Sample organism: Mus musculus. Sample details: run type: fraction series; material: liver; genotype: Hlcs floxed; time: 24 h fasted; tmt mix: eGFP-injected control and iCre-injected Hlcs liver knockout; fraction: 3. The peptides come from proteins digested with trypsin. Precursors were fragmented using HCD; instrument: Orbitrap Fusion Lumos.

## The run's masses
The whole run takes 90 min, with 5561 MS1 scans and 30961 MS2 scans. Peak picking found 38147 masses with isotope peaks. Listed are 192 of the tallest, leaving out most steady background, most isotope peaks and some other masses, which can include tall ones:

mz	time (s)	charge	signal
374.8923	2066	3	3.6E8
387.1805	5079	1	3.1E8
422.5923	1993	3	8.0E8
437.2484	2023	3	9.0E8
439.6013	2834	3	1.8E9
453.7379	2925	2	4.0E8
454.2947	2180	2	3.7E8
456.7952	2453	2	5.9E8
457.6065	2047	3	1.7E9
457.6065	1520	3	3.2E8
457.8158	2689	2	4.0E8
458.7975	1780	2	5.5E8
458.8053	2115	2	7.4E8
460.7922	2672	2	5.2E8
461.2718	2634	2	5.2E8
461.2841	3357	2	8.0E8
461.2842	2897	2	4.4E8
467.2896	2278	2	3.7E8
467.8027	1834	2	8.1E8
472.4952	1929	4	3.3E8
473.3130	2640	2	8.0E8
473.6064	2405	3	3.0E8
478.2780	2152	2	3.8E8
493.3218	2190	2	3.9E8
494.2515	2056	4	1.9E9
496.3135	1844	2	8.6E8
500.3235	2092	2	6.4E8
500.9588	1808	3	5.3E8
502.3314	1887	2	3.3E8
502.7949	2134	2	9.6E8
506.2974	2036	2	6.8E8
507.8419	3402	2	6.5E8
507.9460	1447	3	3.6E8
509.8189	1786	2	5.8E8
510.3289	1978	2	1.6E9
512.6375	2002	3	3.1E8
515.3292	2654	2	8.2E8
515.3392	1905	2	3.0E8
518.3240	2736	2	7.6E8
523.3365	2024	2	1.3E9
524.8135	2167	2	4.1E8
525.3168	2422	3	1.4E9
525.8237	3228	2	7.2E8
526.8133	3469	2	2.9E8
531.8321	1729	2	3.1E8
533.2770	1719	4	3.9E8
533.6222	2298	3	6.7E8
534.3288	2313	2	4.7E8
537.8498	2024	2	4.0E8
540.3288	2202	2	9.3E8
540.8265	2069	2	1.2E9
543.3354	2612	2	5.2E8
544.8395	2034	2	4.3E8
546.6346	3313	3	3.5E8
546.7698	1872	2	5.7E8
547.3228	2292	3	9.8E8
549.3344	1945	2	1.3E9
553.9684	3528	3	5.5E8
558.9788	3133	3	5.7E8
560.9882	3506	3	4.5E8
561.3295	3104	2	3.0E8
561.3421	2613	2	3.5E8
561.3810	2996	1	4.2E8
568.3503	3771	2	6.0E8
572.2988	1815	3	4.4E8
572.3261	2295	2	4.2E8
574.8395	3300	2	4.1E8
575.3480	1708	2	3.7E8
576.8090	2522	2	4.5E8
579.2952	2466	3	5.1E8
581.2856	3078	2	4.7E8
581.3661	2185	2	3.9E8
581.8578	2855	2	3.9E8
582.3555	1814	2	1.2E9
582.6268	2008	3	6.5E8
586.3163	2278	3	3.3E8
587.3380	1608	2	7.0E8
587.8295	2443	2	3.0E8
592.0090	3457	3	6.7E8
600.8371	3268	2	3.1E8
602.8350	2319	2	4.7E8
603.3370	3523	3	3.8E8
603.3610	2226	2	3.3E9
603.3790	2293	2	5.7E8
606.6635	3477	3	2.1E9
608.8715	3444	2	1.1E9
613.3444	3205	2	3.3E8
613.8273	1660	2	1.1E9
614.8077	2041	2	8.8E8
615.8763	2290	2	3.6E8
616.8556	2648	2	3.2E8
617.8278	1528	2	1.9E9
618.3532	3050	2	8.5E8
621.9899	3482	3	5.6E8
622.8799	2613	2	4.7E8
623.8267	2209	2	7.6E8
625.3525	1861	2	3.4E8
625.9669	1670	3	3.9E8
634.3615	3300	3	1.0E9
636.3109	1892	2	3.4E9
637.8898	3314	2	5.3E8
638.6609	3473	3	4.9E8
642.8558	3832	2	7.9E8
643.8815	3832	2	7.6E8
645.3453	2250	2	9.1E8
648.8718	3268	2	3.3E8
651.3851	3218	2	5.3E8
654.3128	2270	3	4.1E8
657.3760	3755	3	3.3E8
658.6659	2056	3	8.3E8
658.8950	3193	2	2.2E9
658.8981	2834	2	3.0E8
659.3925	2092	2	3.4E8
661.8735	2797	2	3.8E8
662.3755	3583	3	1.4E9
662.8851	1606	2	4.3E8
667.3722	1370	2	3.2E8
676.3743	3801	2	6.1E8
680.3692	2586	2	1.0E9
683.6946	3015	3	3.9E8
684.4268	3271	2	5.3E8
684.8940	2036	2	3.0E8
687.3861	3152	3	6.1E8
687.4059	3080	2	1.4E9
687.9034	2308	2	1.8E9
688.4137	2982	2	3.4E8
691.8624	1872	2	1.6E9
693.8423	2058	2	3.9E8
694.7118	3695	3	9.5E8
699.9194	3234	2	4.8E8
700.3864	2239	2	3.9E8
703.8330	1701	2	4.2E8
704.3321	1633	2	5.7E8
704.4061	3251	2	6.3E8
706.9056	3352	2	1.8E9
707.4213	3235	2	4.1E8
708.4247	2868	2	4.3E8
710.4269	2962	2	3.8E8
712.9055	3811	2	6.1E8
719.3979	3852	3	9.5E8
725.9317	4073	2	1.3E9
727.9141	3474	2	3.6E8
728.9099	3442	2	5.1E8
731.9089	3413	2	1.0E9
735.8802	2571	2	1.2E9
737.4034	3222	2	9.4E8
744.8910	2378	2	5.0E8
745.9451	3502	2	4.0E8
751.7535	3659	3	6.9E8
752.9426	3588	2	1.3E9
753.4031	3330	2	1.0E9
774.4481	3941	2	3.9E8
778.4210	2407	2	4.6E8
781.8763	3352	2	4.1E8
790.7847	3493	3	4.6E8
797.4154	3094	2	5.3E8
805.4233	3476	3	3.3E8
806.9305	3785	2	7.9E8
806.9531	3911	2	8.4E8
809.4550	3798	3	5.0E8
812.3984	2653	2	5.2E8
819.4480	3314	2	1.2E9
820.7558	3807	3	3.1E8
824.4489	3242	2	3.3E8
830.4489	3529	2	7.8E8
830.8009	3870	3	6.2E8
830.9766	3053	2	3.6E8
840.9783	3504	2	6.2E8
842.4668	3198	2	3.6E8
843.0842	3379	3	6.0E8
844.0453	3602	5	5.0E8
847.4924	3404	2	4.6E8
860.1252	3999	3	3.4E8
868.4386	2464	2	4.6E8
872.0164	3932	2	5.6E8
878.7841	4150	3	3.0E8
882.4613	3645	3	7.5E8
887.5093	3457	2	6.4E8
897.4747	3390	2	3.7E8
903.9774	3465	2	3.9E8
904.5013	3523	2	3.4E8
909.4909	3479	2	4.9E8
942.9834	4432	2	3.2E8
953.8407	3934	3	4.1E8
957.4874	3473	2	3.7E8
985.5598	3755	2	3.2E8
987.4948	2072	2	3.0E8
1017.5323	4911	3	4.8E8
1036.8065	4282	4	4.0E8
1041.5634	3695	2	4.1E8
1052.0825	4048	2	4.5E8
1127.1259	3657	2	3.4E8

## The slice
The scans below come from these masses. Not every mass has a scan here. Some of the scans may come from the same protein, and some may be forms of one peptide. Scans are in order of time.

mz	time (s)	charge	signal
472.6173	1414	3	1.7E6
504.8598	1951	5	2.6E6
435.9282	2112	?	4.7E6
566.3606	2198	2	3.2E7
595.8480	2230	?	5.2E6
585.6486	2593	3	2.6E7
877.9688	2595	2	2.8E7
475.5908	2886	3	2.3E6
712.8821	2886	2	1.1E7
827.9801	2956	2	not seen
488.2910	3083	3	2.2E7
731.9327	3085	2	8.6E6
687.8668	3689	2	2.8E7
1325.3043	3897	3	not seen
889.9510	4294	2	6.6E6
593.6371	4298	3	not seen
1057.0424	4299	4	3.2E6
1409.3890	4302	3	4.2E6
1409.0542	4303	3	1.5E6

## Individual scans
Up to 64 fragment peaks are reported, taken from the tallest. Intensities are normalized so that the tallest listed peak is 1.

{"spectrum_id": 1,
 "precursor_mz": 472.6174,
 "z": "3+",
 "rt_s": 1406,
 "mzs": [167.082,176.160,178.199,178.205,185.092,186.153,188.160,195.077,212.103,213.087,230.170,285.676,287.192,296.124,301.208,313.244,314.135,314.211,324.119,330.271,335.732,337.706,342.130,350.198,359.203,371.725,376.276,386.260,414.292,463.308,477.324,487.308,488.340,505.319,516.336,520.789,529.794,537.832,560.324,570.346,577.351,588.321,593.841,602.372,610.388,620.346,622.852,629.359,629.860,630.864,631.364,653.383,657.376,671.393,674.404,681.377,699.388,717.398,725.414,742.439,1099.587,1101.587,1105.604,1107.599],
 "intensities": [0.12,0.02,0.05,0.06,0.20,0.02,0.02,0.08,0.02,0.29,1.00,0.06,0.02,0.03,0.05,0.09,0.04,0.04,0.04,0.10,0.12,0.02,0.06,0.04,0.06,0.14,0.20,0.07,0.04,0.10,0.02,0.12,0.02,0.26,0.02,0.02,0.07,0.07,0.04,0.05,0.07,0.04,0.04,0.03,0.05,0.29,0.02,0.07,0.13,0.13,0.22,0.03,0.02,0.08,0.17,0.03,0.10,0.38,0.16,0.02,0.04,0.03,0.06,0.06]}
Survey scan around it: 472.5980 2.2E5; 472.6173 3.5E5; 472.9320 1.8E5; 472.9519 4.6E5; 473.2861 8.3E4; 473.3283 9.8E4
Match: [+229.1629]-AIGRDPNSK[+229.1629] (prob. 99%)
Ion assignments: 230.17 whole tag | 301.21 b1 | 314.21 b4++ | 337.71 y4++ | 371.73 b5++ | 376.28 y1 | 414.29 b2 | 463.31 y2 | 520.79 b8++ | 560.32 y3-NH3 | 577.35 y3 | 610.39 b4-NH3 | 657.38 y4-NH3 | 674.40 y4 | 725.41 b5-NH3 | 742.44 b5

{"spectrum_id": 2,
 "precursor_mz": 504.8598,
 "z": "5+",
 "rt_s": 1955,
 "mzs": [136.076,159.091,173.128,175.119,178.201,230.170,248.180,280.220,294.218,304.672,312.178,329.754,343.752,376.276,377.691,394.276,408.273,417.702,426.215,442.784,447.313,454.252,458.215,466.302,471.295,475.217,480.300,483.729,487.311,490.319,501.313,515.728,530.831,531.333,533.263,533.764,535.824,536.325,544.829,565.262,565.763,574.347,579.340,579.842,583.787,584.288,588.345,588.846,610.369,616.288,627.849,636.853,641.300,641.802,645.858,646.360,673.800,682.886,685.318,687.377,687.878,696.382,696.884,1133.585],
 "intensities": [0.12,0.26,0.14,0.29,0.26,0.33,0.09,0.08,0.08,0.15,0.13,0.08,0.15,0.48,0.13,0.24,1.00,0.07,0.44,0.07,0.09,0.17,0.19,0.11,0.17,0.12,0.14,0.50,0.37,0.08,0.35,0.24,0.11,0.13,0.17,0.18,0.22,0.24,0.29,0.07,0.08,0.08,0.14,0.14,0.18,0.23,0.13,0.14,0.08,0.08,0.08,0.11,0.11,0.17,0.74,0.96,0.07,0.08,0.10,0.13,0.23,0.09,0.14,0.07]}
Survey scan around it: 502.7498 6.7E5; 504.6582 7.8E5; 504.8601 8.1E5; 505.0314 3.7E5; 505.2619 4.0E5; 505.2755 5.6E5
Match: [+229.1629]-K[+229.1629]VEWSSDTVDNEHM[+15.9949]GRR (prob. 99%)
Ion assignments: 159.09 Imm-W | 175.12 y1 | 230.17 whole tag | 294.22 b1++ | 343.75 b2++ | 408.27 b3++ | 426.22 y7-CH4SO++ | 458.22 y7++ | 483.73 y8-CH4SO++ | 501.31 b4++ | 515.73 y8++ | 533.26 y9-CH4SO++ | 533.76 y9-CH4SO++ 13C | 535.82 b5-H2O++ | 536.33 b5-H2O++ 13C | 544.83 b5++ | 565.26 y9++ | 565.76 y9++ 13C | 579.34 b6-H2O++ | 579.84 b6-H2O++ 13C | 588.35 b6++ | 588.85 b6++ 13C | 636.85 b7-H2O++ | 645.86 b7++ | 646.36 b7++ 13C | 687.38 b8-H2O++ | 696.38 b8++ | 696.88 b8++ 13C

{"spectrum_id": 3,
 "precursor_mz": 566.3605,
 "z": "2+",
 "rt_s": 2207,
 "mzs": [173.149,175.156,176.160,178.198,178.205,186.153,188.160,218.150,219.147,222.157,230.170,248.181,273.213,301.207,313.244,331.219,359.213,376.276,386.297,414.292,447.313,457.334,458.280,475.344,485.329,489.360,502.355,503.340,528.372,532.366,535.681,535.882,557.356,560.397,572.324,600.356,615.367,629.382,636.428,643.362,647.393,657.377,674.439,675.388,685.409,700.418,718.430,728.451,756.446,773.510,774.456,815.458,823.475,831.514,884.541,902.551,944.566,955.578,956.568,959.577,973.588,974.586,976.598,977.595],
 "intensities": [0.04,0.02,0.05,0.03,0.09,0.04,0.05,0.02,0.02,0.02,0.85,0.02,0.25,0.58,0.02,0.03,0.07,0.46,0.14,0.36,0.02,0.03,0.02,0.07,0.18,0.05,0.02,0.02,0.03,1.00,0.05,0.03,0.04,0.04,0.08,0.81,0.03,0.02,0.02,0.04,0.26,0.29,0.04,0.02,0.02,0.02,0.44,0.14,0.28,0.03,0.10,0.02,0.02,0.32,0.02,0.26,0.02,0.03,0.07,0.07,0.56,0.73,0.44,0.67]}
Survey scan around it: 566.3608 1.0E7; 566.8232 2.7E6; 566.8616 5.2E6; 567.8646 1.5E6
Match: [+229.1629]-AIADGVK[+229.1629] (prob. 99%)
Ion assignments: 230.17 whole tag | 273.21 a1 | 301.21 b1 | 376.28 y1 | 386.30 a2 | 414.29 b2 | 457.33 a3 | 475.34 y2 | 485.33 b3 | 532.37 y3 | 557.36 precursor-H2O++ | 600.36 b4 | 629.38 y4-H2O | 647.39 y4 | 657.38 b5 | 700.42 y5-H2O | 718.43 y5 | 728.45 a6 | 756.45 b6 | 831.51 y6

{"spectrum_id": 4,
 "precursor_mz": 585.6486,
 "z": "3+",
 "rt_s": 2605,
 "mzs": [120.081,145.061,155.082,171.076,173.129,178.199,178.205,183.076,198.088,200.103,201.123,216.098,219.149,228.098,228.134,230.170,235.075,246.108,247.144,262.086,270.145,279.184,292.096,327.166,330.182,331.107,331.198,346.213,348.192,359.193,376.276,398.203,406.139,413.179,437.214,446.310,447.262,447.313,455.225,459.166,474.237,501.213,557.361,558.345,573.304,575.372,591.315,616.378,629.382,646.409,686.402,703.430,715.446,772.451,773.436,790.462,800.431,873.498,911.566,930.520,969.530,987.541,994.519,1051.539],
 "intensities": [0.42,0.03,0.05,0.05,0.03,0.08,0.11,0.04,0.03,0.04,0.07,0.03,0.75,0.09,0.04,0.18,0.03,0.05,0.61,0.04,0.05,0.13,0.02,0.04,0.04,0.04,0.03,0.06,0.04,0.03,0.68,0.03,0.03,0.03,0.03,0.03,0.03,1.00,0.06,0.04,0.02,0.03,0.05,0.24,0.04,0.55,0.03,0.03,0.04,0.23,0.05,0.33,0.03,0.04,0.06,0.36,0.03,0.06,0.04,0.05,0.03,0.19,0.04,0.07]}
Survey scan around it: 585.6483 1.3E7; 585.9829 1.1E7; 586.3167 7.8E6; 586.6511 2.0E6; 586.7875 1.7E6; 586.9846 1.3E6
Match: VFVTSGLGGM[+15.9949]SGAQAK[+229.1629] (prob. 99%)
Ion assignments: 120.08 Imm-F | 145.06 internal-SG | 173.13 internal-VT-CO | 198.09 internal-SGA-H2O | 200.10 internal-AQ | 201.12 internal-VT | 216.10 internal-SGA | 219.15 a2 | 228.10 internal-TSG-H2O | 228.13 internal-GLG | 230.17 whole tag | 235.08 internal-M[+15.9949]S | 246.11 internal-TSG | 247.14 b2 | 262.09 internal-GGM[+15.9949] | 292.10 internal-GM[+15.9949]S | 330.18 internal-FVT-H2O | 346.21 b3 | 348.19 internal-FVT | 359.19 internal-TSGL | 376.28 y1 | 447.26 b4 | 447.31 y2 | 557.36 y3-H2O | 558.35 y3-NH3 | 573.30 b6-H2O | 575.37 y3 | 591.32 b6 | 629.38 y4-NH3 | 646.41 y4 | 686.40 y5-NH3 | 703.43 y5 | 772.45 y6-H2O | 773.44 y6-NH3 | 790.46 y6 | 800.43 b9-H2O | 873.50 y7-CH4SO | 930.52 y8-CH4SO | 987.54 y9-CH4SO | 994.52 y8 | 1051.54 y9

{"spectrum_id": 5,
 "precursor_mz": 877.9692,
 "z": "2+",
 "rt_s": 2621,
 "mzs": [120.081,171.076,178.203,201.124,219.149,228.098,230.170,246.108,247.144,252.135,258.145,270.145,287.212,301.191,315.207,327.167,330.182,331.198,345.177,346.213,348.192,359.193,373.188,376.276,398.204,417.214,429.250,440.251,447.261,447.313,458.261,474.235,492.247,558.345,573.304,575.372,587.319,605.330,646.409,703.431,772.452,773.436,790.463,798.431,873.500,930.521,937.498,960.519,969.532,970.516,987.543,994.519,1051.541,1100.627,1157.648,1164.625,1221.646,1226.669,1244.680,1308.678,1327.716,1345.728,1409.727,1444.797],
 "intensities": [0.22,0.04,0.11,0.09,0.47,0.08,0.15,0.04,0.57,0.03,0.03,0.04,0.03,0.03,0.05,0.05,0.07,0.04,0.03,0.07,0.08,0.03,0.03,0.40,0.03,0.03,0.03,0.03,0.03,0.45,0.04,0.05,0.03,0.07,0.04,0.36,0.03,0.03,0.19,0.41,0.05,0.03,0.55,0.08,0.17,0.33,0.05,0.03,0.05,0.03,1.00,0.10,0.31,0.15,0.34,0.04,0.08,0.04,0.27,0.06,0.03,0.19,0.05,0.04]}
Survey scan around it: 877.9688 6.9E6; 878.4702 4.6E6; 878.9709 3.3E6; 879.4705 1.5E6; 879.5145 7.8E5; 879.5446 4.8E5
Same neutral mass as scan 4, in a different charge state and at about the same time. The peaks in common include that scan's y1, y2, y3, y4, y5, y6, y8 and y9.
Match: VFVTSGLGGM[+15.9949]SGAQAK[+229.1629] (prob. 99%)
Ion assignments: 120.08 Imm-F | 201.12 internal-VT | 219.15 a2 | 228.10 internal-TSG-H2O | 230.17 whole tag | 246.11 internal-TSG | 247.14 b2 | 258.15 internal-SGL | 330.18 internal-FVT-H2O | 345.18 internal-VTSG | 346.21 b3 | 348.19 internal-FVT | 359.19 internal-TSGL | 376.28 y1 | 429.25 b4-H2O | 447.26 b4 | 447.31 y2 | 558.35 y3-NH3 | 573.30 b6-H2O | 575.37 y3 | 646.41 y4 | 703.43 y5 | 772.45 y6-H2O | 773.44 y6-NH3 | 790.46 y6 | 873.50 y7-CH4SO | 930.52 y8-CH4SO | 937.50 y7 | 987.54 y9-CH4SO | 994.52 y8 | 1051.54 y9 | 1100.63 y10-CH4SO | 1157.65 y11-CH4SO | 1164.63 y10 | 1221.65 y11 | 1244.68 y12-CH4SO | 1308.68 y12 | 1345.73 y13-CH4SO | 1409.73 y13 | 1444.80 y14-CH4SO

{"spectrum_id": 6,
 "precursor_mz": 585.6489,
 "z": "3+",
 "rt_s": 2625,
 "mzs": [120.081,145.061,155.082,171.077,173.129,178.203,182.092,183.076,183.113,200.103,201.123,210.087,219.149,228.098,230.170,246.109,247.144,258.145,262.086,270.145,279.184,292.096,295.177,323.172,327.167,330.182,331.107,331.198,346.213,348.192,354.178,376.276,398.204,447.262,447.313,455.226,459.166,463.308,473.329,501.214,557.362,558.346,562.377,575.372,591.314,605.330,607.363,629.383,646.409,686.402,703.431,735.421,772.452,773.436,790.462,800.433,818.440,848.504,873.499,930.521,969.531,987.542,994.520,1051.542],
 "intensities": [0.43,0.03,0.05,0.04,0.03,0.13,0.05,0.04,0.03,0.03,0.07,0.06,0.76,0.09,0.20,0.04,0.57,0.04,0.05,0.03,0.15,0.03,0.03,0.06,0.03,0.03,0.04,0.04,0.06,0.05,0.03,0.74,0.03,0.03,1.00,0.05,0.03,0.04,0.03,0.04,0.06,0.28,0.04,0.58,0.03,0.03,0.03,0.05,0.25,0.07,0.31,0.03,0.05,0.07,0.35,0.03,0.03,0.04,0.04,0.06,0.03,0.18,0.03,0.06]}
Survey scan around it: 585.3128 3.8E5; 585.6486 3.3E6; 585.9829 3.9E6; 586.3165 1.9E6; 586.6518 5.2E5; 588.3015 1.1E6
The same precursor as scan 4 and at about the same time. The peaks in common include that scan's y1, y2, y3, y4, y5, y6, y8 and y9.
Match: VFVTSGLGGM[+15.9949]SGAQAK[+229.1629] (prob. 99%)
Ion assignments: 120.08 Imm-F | 145.06 internal-SG | 173.13 internal-VT-CO | 183.11 internal-VT-H2O | 200.10 internal-AQ | 201.12 internal-VT | 219.15 a2 | 228.10 internal-TSG-H2O | 230.17 whole tag | 246.11 internal-TSG | 247.14 b2 | 258.15 internal-SGL | 262.09 internal-GGM[+15.9949] | 292.10 internal-GM[+15.9949]S | 330.18 internal-FVT-H2O | 346.21 b3 | 348.19 internal-FVT | 376.28 y1 | 447.26 b4 | 447.31 y2 | 557.36 y3-H2O | 558.35 y3-NH3 | 575.37 y3 | 591.31 b6 | 629.38 y4-NH3 | 646.41 y4 | 686.40 y5-NH3 | 703.43 y5 | 772.45 y6-H2O | 773.44 y6-NH3 | 790.46 y6 | 800.43 b9-H2O | 818.44 b9 | 873.50 y7-CH4SO | 930.52 y8-CH4SO | 987.54 y9-CH4SO | 994.52 y8 | 1051.54 y9

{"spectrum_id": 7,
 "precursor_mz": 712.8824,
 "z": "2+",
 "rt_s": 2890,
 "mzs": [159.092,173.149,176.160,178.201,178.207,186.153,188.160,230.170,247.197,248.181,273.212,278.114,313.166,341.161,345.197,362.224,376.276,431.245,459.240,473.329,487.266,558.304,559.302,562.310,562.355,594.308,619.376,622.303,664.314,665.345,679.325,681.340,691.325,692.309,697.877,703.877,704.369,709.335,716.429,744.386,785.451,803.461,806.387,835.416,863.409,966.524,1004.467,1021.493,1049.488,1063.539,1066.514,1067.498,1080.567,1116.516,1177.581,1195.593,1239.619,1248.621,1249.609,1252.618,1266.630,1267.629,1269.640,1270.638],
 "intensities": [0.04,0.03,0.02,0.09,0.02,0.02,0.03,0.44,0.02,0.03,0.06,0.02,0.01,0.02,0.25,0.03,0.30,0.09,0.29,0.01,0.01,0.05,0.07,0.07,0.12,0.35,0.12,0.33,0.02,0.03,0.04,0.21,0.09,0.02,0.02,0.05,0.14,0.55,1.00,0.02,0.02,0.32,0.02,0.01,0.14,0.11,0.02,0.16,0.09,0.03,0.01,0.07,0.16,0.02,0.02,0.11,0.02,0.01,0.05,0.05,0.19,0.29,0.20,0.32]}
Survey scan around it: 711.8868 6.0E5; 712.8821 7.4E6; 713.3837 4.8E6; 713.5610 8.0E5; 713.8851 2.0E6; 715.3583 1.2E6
Match: [+229.1629]-DNYSPGWK[+229.1629] (prob. 99%)
Ion assignments: 159.09 Imm-W | 230.17 whole tag | 278.11 internal-NY | 341.16 internal-PGW | 345.20 b1 | 376.28 y1 | 431.25 a2 | 459.24 b2 | 562.36 y2 | 594.31 a3 | 619.38 y3 | 622.30 b3 | 681.34 a4 | 691.33 b4-H2O | 692.31 b4-NH3 | 703.88 precursor-H2O++ | 704.37 precursor-NH3++ | 709.34 b4 | 716.43 y4 | 785.45 y5-H2O | 803.46 y5 | 806.39 b5 | 835.42 a6 | 863.41 b6 | 966.52 y6 | 1021.49 a7 | 1049.49 b7 | 1063.54 y7-NH3 | 1080.57 y7

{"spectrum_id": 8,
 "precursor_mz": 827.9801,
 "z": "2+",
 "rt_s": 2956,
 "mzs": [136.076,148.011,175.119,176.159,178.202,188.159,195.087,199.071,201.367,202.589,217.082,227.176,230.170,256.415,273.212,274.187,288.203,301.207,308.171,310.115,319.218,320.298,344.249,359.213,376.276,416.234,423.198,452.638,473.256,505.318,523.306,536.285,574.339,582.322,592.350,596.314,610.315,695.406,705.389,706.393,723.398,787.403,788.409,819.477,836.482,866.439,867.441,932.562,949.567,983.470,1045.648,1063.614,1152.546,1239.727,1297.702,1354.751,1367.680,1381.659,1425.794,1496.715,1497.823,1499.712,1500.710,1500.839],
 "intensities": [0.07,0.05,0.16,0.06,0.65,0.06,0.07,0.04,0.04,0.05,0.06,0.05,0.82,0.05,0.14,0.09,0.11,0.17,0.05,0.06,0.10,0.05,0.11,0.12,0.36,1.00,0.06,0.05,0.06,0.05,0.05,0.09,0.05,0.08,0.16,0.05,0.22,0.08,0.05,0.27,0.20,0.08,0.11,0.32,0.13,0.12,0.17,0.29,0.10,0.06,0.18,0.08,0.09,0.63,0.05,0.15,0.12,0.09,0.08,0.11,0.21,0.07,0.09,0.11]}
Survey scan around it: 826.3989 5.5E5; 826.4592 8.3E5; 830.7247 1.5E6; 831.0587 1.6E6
Match: [+229.1629]-AN[+0.9840]GHLLLNSEK[+229.1629] (prob. 99%)
Ion assignments: 195.09 internal-GH | 199.07 internal-SE-H2O | 217.08 internal-SE | 227.18 internal-LL | 230.17 whole tag | 273.21 a1 | 301.21 b1 | 308.17 internal-GHL | 310.12 internal-N[+0.9840]GH | 376.28 y1 | 416.23 b2 | 423.20 internal-N[+0.9840]GHL | 473.26 b3 | 505.32 y2 | 523.31 b8-H2O++ | 574.34 y3-H2O | 582.32 a4 | 592.35 y3 | 610.32 b4 | 695.41 a5 | 705.39 b5-H2O | 706.39 y4 | 723.40 b5 | 819.48 y5 | 836.48 b6 | 932.56 y6 | 949.57 b7 | 1045.65 y7 | 1063.61 b8 | 1239.73 y9 | 1354.75 y10

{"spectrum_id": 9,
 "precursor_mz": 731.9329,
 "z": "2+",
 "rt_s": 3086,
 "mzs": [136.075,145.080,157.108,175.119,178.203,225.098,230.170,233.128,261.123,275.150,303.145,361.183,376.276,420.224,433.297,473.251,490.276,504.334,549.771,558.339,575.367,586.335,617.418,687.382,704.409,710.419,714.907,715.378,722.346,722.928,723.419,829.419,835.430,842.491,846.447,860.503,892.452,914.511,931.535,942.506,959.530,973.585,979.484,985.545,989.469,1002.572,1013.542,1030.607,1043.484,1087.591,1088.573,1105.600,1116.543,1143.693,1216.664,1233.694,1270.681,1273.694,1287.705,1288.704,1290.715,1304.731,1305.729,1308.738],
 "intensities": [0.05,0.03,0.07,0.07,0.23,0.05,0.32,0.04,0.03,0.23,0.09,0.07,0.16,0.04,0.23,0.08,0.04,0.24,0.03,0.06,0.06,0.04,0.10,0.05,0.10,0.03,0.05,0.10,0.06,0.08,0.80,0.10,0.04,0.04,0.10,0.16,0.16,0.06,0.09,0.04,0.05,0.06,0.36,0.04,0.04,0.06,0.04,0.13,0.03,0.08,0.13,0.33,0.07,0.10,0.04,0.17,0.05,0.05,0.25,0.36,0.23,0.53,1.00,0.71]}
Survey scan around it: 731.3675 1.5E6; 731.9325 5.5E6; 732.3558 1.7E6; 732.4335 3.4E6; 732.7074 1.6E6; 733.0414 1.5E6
Match: RYLGIENLAGK[+229.1629] (prob. 99%)
Ion assignments: 136.08 Imm-Y | 230.17 whole tag | 303.15 b2-NH3 | 376.28 y1 | 433.30 y2 | 473.25 b4-NH3 | 490.28 b4 | 504.33 y3 | 586.34 b5-NH3 | 617.42 y4 | 715.38 b6-NH3 | 722.93 precursor-H2O++ | 723.42 precursor-NH3++ | 829.42 b7-NH3 | 842.49 y6-H2O | 846.45 b7 | 860.50 y6 | 931.54 a8 | 942.51 b8-NH3 | 959.53 b8 | 973.59 y7 | 1013.54 b9-NH3 | 1030.61 y8 | 1087.59 b10 | 1143.69 y9

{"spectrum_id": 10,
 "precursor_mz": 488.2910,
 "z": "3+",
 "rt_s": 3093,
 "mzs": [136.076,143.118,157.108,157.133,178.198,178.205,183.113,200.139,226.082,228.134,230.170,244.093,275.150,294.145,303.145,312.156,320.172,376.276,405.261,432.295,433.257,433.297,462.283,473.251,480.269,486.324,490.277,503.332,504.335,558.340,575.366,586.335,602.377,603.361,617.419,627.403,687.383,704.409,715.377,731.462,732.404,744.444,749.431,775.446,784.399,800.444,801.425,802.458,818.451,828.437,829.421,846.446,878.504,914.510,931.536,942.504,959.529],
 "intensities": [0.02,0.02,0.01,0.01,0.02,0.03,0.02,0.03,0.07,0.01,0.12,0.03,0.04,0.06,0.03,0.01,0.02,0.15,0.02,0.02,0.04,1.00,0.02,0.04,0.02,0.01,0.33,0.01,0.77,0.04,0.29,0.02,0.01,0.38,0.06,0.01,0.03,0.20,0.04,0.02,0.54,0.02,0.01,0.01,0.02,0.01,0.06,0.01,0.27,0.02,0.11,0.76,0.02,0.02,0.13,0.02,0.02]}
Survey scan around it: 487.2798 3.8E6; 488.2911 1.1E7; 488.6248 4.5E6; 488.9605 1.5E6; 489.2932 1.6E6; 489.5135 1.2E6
Same neutral mass as scan 9, in a different charge state and at about the same time. The peaks in common include that scan's b4, b7, b8, y1, y2, y3 and y4.
Match: RYLGIENLAGK[+229.1629] (prob. 99%)
Ion assignments: 136.08 Imm-Y | 200.14 internal-NL-CO | 226.08 internal-EN-H2O | 228.13 internal-NL | 230.17 whole tag | 244.09 internal-EN | 303.15 b2-NH3 | 320.17 b2 | 376.28 y1 | 405.26 a3 | 433.26 b3 | 433.30 y2 | 462.28 a4 | 473.25 b4-NH3 | 480.27 b8++ | 486.32 y3-H2O | 490.28 b4 | 504.34 y3 | 575.37 a5 | 586.34 b5-NH3 | 603.36 b5 | 617.42 y4 | 704.41 a6 | 715.38 b6-NH3 | 731.46 y5 | 732.40 b6 | 818.45 a7 | 828.44 b7-H2O | 829.42 b7-NH3 | 846.45 b7 | 931.54 a8 | 942.50 b8-NH3 | 959.53 b8

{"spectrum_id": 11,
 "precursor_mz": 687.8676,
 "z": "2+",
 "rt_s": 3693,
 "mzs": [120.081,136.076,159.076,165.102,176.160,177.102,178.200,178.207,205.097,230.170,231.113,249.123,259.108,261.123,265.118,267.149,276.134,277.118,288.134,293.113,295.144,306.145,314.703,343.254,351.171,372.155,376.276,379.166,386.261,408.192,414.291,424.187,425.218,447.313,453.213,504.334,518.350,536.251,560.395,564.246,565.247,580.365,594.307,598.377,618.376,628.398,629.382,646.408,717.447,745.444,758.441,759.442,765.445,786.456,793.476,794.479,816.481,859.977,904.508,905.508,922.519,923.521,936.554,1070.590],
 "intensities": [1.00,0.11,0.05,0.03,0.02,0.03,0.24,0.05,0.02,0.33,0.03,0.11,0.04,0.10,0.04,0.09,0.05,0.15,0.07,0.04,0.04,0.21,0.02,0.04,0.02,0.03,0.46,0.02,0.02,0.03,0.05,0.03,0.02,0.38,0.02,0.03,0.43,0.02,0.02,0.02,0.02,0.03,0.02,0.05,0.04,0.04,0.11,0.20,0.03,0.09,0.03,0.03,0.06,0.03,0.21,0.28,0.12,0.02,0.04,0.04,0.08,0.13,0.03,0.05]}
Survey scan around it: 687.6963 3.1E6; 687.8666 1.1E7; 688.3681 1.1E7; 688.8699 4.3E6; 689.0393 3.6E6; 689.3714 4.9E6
Match: TGFFEFQAAK[+229.1629] (prob. 99%)
Ion assignments: 120.08 Imm-F | 159.08 b2 | 177.10 internal-GF-CO | 205.10 internal-GF | 230.17 whole tag | 249.12 internal-FE-CO | 259.11 internal-FE-H2O | 267.15 internal-FF-CO | 276.13 internal-FQ | 277.12 internal-FE | 288.13 b3-H2O | 295.14 internal-FF | 306.15 b3 | 376.28 y1 | 424.19 internal-FFE | 425.22 a4 | 447.31 y2 | 453.21 b4 | 518.35 y3 | 564.25 b5-H2O | 628.40 y4-H2O | 629.38 y4-NH3 | 646.41 y4 | 793.48 y5 | 904.51 y6-H2O | 922.52 y6

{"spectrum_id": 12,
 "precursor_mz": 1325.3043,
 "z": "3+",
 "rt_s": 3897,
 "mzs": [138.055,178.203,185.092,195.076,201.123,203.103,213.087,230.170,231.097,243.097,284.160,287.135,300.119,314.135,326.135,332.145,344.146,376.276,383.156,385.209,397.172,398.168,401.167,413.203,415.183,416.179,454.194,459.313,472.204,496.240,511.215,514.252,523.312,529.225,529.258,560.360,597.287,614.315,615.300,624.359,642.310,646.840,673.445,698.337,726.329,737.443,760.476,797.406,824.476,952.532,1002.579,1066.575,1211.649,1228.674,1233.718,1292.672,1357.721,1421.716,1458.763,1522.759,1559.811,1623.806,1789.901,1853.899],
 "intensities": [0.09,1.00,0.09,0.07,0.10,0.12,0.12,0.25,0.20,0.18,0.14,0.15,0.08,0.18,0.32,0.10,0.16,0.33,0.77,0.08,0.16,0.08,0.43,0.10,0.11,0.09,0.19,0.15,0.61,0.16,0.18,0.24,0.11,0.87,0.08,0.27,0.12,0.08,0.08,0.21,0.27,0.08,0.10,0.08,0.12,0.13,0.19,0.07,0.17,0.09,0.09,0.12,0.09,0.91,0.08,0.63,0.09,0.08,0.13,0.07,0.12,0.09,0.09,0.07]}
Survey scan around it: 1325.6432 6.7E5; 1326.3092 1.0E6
Match: [+42.0106]-AETGAGISETVTETTVTETTVTETTEPENQSLTM[+15.9949]K[+229.1629] (prob. 99%)
Ion assignments: 185.09 internal-TT-H2O | 201.12 internal-IS | 203.10 internal-TT | 213.09 internal-ET-H2O | 230.17 whole tag | 231.10 internal-ET | 243.10 b2 | 287.14 internal-TGAG | 314.14 internal-TET-H2O | 326.14 b3-H2O | 332.15 internal-TET | 344.15 b3 | 376.28 y1 | 383.16 b4-H2O | 401.17 b4 | 454.19 b5-H2O | 459.31 y2-CH4SO | 472.20 b5 | 511.22 b6-H2O | 523.31 y2 | 529.23 b6 | 560.36 y3-CH4SO | 614.32 a7 | 624.36 y3 | 642.31 b7 | 646.84 y9++ | 673.45 y4-CH4SO | 737.44 y4 | 760.48 y5-CH4SO | 824.48 y5 | 952.53 y6 | 1002.58 y7-CH4SO | 1066.58 y7 | 1228.67 y9-CH4SO | 1292.67 y9 | 1357.72 y10-CH4SO | 1421.72 y10 | 1458.76 y11-CH4SO | 1522.76 y11 | 1559.81 y12-CH4SO | 1623.81 y12 | 1789.90 y14-CH4SO | 1853.90 y14

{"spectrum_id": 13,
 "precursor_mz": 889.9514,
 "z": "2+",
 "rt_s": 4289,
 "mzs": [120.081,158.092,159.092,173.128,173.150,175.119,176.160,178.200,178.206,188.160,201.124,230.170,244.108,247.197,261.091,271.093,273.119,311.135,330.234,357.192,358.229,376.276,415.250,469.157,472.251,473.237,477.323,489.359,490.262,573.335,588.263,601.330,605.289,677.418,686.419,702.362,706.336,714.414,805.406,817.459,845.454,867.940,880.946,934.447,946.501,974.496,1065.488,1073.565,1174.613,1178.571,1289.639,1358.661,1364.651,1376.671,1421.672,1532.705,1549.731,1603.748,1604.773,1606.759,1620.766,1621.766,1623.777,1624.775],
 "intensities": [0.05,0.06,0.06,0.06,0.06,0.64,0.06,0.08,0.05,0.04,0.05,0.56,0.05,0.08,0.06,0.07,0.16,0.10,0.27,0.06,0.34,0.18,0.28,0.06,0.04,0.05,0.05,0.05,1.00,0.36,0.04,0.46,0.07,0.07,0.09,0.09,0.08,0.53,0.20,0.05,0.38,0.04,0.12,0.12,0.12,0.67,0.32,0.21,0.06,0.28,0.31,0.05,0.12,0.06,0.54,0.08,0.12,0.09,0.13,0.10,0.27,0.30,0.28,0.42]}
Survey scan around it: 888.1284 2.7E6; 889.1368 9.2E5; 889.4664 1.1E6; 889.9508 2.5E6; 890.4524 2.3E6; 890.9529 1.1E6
Match: [+229.1629]-QGWLMEVTDSLDR (prob. 99%)
Ion assignments: 158.09 y1-NH3 | 159.09 Imm-W | 173.13 internal-VT-CO | 175.12 y1 | 201.12 internal-VT | 230.17 whole tag | 244.11 internal-GW | 261.09 internal-ME | 273.12 y2-NH3 | 330.23 a1 | 357.19 internal-GWL | 358.23 b1 | 415.25 b2 | 472.25 y4-H2O | 473.24 y4-NH3 | 490.26 y4 | 573.34 a3 | 588.26 y5-NH3 | 601.33 b3 | 605.29 y5 | 686.42 a4 | 706.34 y6 | 714.41 b4 | 805.41 y7 | 817.46 a5 | 845.45 b5 | 880.95 precursor-H2O++ | 934.45 y8 | 946.50 a6 | 974.50 b6 | 1065.49 y9 | 1073.57 b7 | 1174.61 b8 | 1178.57 y10 | 1289.64 b9 | 1358.66 b10-H2O | 1364.65 y11 | 1376.67 b10 | 1421.67 y12 | 1604.77 b12

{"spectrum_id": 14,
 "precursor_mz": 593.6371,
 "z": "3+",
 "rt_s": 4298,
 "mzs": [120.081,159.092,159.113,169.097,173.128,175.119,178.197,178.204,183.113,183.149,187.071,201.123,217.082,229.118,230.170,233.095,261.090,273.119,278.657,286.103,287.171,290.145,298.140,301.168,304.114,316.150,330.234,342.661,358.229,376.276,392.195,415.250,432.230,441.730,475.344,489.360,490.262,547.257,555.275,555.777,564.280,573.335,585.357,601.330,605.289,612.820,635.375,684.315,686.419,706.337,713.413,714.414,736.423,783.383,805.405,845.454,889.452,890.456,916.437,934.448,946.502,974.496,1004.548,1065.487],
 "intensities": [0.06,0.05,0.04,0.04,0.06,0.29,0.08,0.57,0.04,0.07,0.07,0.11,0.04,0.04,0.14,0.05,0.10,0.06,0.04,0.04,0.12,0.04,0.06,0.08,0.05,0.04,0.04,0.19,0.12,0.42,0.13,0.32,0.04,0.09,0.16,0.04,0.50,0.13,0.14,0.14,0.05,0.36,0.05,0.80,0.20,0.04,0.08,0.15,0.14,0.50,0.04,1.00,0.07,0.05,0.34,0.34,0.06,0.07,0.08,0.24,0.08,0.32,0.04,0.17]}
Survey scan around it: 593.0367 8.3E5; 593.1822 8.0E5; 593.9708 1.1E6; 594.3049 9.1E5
The same neutral mass as scan 13, in a different charge state and at about the same time. Shared peaks include scan 13's b6, y1, y4, y5, y6, y7, y8 and y9.
Match: [+229.1629]-QGWLMEVTDSLDR (prob. 99%)
Ion assignments: 159.09 Imm-W | 173.13 internal-VT-CO | 175.12 y1 | 183.11 internal-VT-H2O | 201.12 internal-VT | 217.08 internal-TD | 229.12 internal-EV | 230.17 whole tag | 233.10 internal-ME-CO | 261.09 internal-ME | 273.12 y2-NH3 | 286.10 internal-TDS-H2O | 290.15 y2 | 298.14 internal-VTD-H2O | 304.11 internal-TDS | 316.15 internal-VTD | 330.23 a1 | 358.23 b1 | 415.25 b2 | 490.26 y4 | 573.34 a3 | 601.33 b3 | 605.29 y5 | 686.42 a4 | 706.34 y6 | 714.41 b4 | 805.41 y7 | 845.45 b5 | 916.44 y8-H2O | 934.45 y8 | 946.50 a6 | 974.50 b6 | 1065.49 y9

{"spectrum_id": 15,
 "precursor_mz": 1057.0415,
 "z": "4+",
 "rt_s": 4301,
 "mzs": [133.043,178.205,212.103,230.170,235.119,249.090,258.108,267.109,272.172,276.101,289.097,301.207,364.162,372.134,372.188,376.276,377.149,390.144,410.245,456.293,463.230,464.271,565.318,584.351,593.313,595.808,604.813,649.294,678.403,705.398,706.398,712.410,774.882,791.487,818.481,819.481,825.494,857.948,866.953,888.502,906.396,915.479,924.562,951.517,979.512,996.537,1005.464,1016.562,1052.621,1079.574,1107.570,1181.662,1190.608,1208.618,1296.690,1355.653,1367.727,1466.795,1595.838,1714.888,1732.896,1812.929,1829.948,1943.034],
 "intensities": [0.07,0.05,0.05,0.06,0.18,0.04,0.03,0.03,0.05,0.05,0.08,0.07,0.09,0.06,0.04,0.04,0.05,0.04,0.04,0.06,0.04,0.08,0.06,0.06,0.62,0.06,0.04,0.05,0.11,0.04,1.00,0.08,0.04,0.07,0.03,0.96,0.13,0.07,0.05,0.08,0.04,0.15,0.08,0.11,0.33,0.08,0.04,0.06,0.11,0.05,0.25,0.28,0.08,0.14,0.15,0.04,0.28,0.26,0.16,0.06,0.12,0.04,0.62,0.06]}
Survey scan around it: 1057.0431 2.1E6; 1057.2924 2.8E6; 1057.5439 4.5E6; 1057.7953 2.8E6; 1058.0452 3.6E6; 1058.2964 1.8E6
Match: [+229.1629]-AYEIIC[+57.0215]QTM[+15.9949]QENSGLVVTLPHEVADEQVLQQALRP (prob. 99%)
Ion assignments: 133.04 Imm-C(cam) | 230.17 whole tag | 235.12 internal-PH | 249.09 internal-TM[+15.9949] | 258.11 internal-QE | 267.11 internal-HE | 272.17 y2 | 276.10 internal-M[+15.9949]Q | 289.10 internal-C[+57.0215]Q | 301.21 b1 | 364.16 internal-PHE | 372.13 internal-C[+57.0215]QT-H2O | 372.19 internal-NSGL | 377.15 internal-QTM[+15.9949] | 390.14 internal-C[+57.0215]QT | 456.29 y4 | 463.23 internal-PHEV | 464.27 b2 | 565.32 a3 | 584.35 y5 | 593.31 b3 | 649.29 internal-PHEVAD | 678.40 a4 | 706.40 b4 | 712.41 y6 | 791.49 a5 | 819.48 b5 | 825.49 y7 | 857.95 y15-H2O++ | 866.95 y15++ | 915.48 y16++ | 924.56 y8 | 951.52 a6 | 979.51 b6 | 1052.62 y9 | 1079.57 a7 | 1107.57 b7 | 1181.66 y10 | 1190.61 b8-H2O | 1208.62 b8 | 1296.69 y11 | 1355.65 b9 | 1367.73 y12 | 1466.80 y13 | 1595.84 y14 | 1714.89 y15-H2O | 1732.90 y15 | 1812.93 y16-NH3 | 1829.95 y16 | 1943.03 y17

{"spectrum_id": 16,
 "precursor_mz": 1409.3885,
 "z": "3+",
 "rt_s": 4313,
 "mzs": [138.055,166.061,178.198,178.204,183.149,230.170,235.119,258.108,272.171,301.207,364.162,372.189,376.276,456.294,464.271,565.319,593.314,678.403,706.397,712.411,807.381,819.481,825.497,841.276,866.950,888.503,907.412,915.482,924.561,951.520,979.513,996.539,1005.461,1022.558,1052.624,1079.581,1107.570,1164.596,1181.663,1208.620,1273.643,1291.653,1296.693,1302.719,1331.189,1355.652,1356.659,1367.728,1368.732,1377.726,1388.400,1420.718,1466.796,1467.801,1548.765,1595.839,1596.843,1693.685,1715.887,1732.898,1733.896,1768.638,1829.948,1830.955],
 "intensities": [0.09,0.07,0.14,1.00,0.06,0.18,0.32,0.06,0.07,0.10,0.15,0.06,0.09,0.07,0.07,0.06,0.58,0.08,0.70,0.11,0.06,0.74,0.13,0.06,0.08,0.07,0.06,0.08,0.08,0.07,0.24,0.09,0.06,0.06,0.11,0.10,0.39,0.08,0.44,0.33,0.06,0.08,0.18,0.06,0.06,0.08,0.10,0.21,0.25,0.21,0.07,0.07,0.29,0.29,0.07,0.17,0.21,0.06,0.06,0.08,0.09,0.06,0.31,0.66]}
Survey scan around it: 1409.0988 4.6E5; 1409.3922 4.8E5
Match: [+229.1629]-AYEIIC[+57.0215]QTM[+15.9949]QENSGLVVTLPHEVADEQVLQQALRP at M+1 (prob. 98%)
Ion assignments: 230.17 whole tag | 235.12 internal-PH | 258.11 internal-QE | 272.17 y2 | 301.21 b1 | 364.16 internal-PHE | 372.19 internal-NSGL | 456.29 y4 | 464.27 b2 | 565.32 a3 | 593.31 b3 | 678.40 a4 | 706.40 b4 | 712.41 y6 | 819.48 b5 | 825.50 y7 | 866.95 y15++ | 915.48 y16++ | 924.56 y8 | 951.52 a6 | 979.51 b6 | 1052.62 y9 | 1079.58 a7 | 1107.57 b7 | 1181.66 y10 | 1208.62 b8 | 1291.65 b9-CH4SO | 1296.69 y11 | 1355.65 b9 | 1356.66 b9 13C | 1367.73 y12 | 1368.73 y12 13C | 1420.72 b23-H2O++ | 1466.80 y13 | 1467.80 y13 13C | 1548.77 b11-CH4SO | 1595.84 y14 | 1596.84 y14 13C | 1715.89 y15-NH3 | 1732.90 y15 | 1733.90 y15 13C | 1829.95 y16 | 1830.96 y16 13C

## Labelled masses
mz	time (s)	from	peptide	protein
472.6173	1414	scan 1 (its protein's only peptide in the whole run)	[+229.1629]-AIGRDPNSK[+229.1629]	Gsr (rests on one peptide)
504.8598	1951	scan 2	[+229.1629]-K[+229.1629]VEWSSDTVDNEHM[+15.9949]GRR	Ppp1r11
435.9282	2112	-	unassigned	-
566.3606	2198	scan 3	[+229.1629]-AIADGVK[+229.1629]	Uroc1
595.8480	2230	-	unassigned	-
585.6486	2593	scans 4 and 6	VFVTSGLGGM[+15.9949]SGAQAK[+229.1629]	Uroc1
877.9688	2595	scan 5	VFVTSGLGGM[+15.9949]SGAQAK[+229.1629]	Uroc1
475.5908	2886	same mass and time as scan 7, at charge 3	[+229.1629]-DNYSPGWK[+229.1629]	Eprs1
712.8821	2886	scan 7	[+229.1629]-DNYSPGWK[+229.1629]	Eprs1
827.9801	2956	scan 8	[+229.1629]-AN[+0.9840]GHLLLNSEK[+229.1629]	Lars1
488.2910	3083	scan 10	RYLGIENLAGK[+229.1629]	Uroc1
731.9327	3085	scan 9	RYLGIENLAGK[+229.1629]	Uroc1
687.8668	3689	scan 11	TGFFEFQAAK[+229.1629]	Lars1
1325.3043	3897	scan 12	[+42.0106]-AETGAGISETVTETTVTETTVTETTEPENQSLTM[+15.9949]K[+229.1629]	Ppp1r11
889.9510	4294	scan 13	[+229.1629]-QGWLMEVTDSLDR	Uroc1
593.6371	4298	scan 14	[+229.1629]-QGWLMEVTDSLDR	Uroc1
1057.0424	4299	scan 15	[+229.1629]-AYEIIC[+57.0215]QTM[+15.9949]QENSGLVVTLPHEVADEQVLQQALRP	Uroc1
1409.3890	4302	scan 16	[+229.1629]-AYEIIC[+57.0215]QTM[+15.9949]QENSGLVVTLPHEVADEQVLQQALRP at M+1	Uroc1
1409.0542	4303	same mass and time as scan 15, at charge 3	[+229.1629]-AYEIIC[+57.0215]QTM[+15.9949]QENSGLVVTLPHEVADEQVLQQALRP	Uroc1

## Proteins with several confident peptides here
- Scans 2 and 12: 2 peptides of E3 ubiquitin-protein ligase PPP1R11 (Ppp1r11, A5A4Y9). These scans cover residues 2-36 and 45-61 of its 131 residues.
- Scans 3, 4, 5, 6, 9, 10, 13, 14, 15 and 16: 5 peptides of Urocanate hydratase (Uroc1, Q8VC12). These scans cover residues 232-258, 283-295, 475-481 and 642-676 of its 676 residues.
- Scans 8 and 11: 2 peptides of Leucine--tRNA ligase, cytoplasmic (Lars1, Q8BMJ2). These scans cover residues 708-718 and 825-834 of its 1178 residues.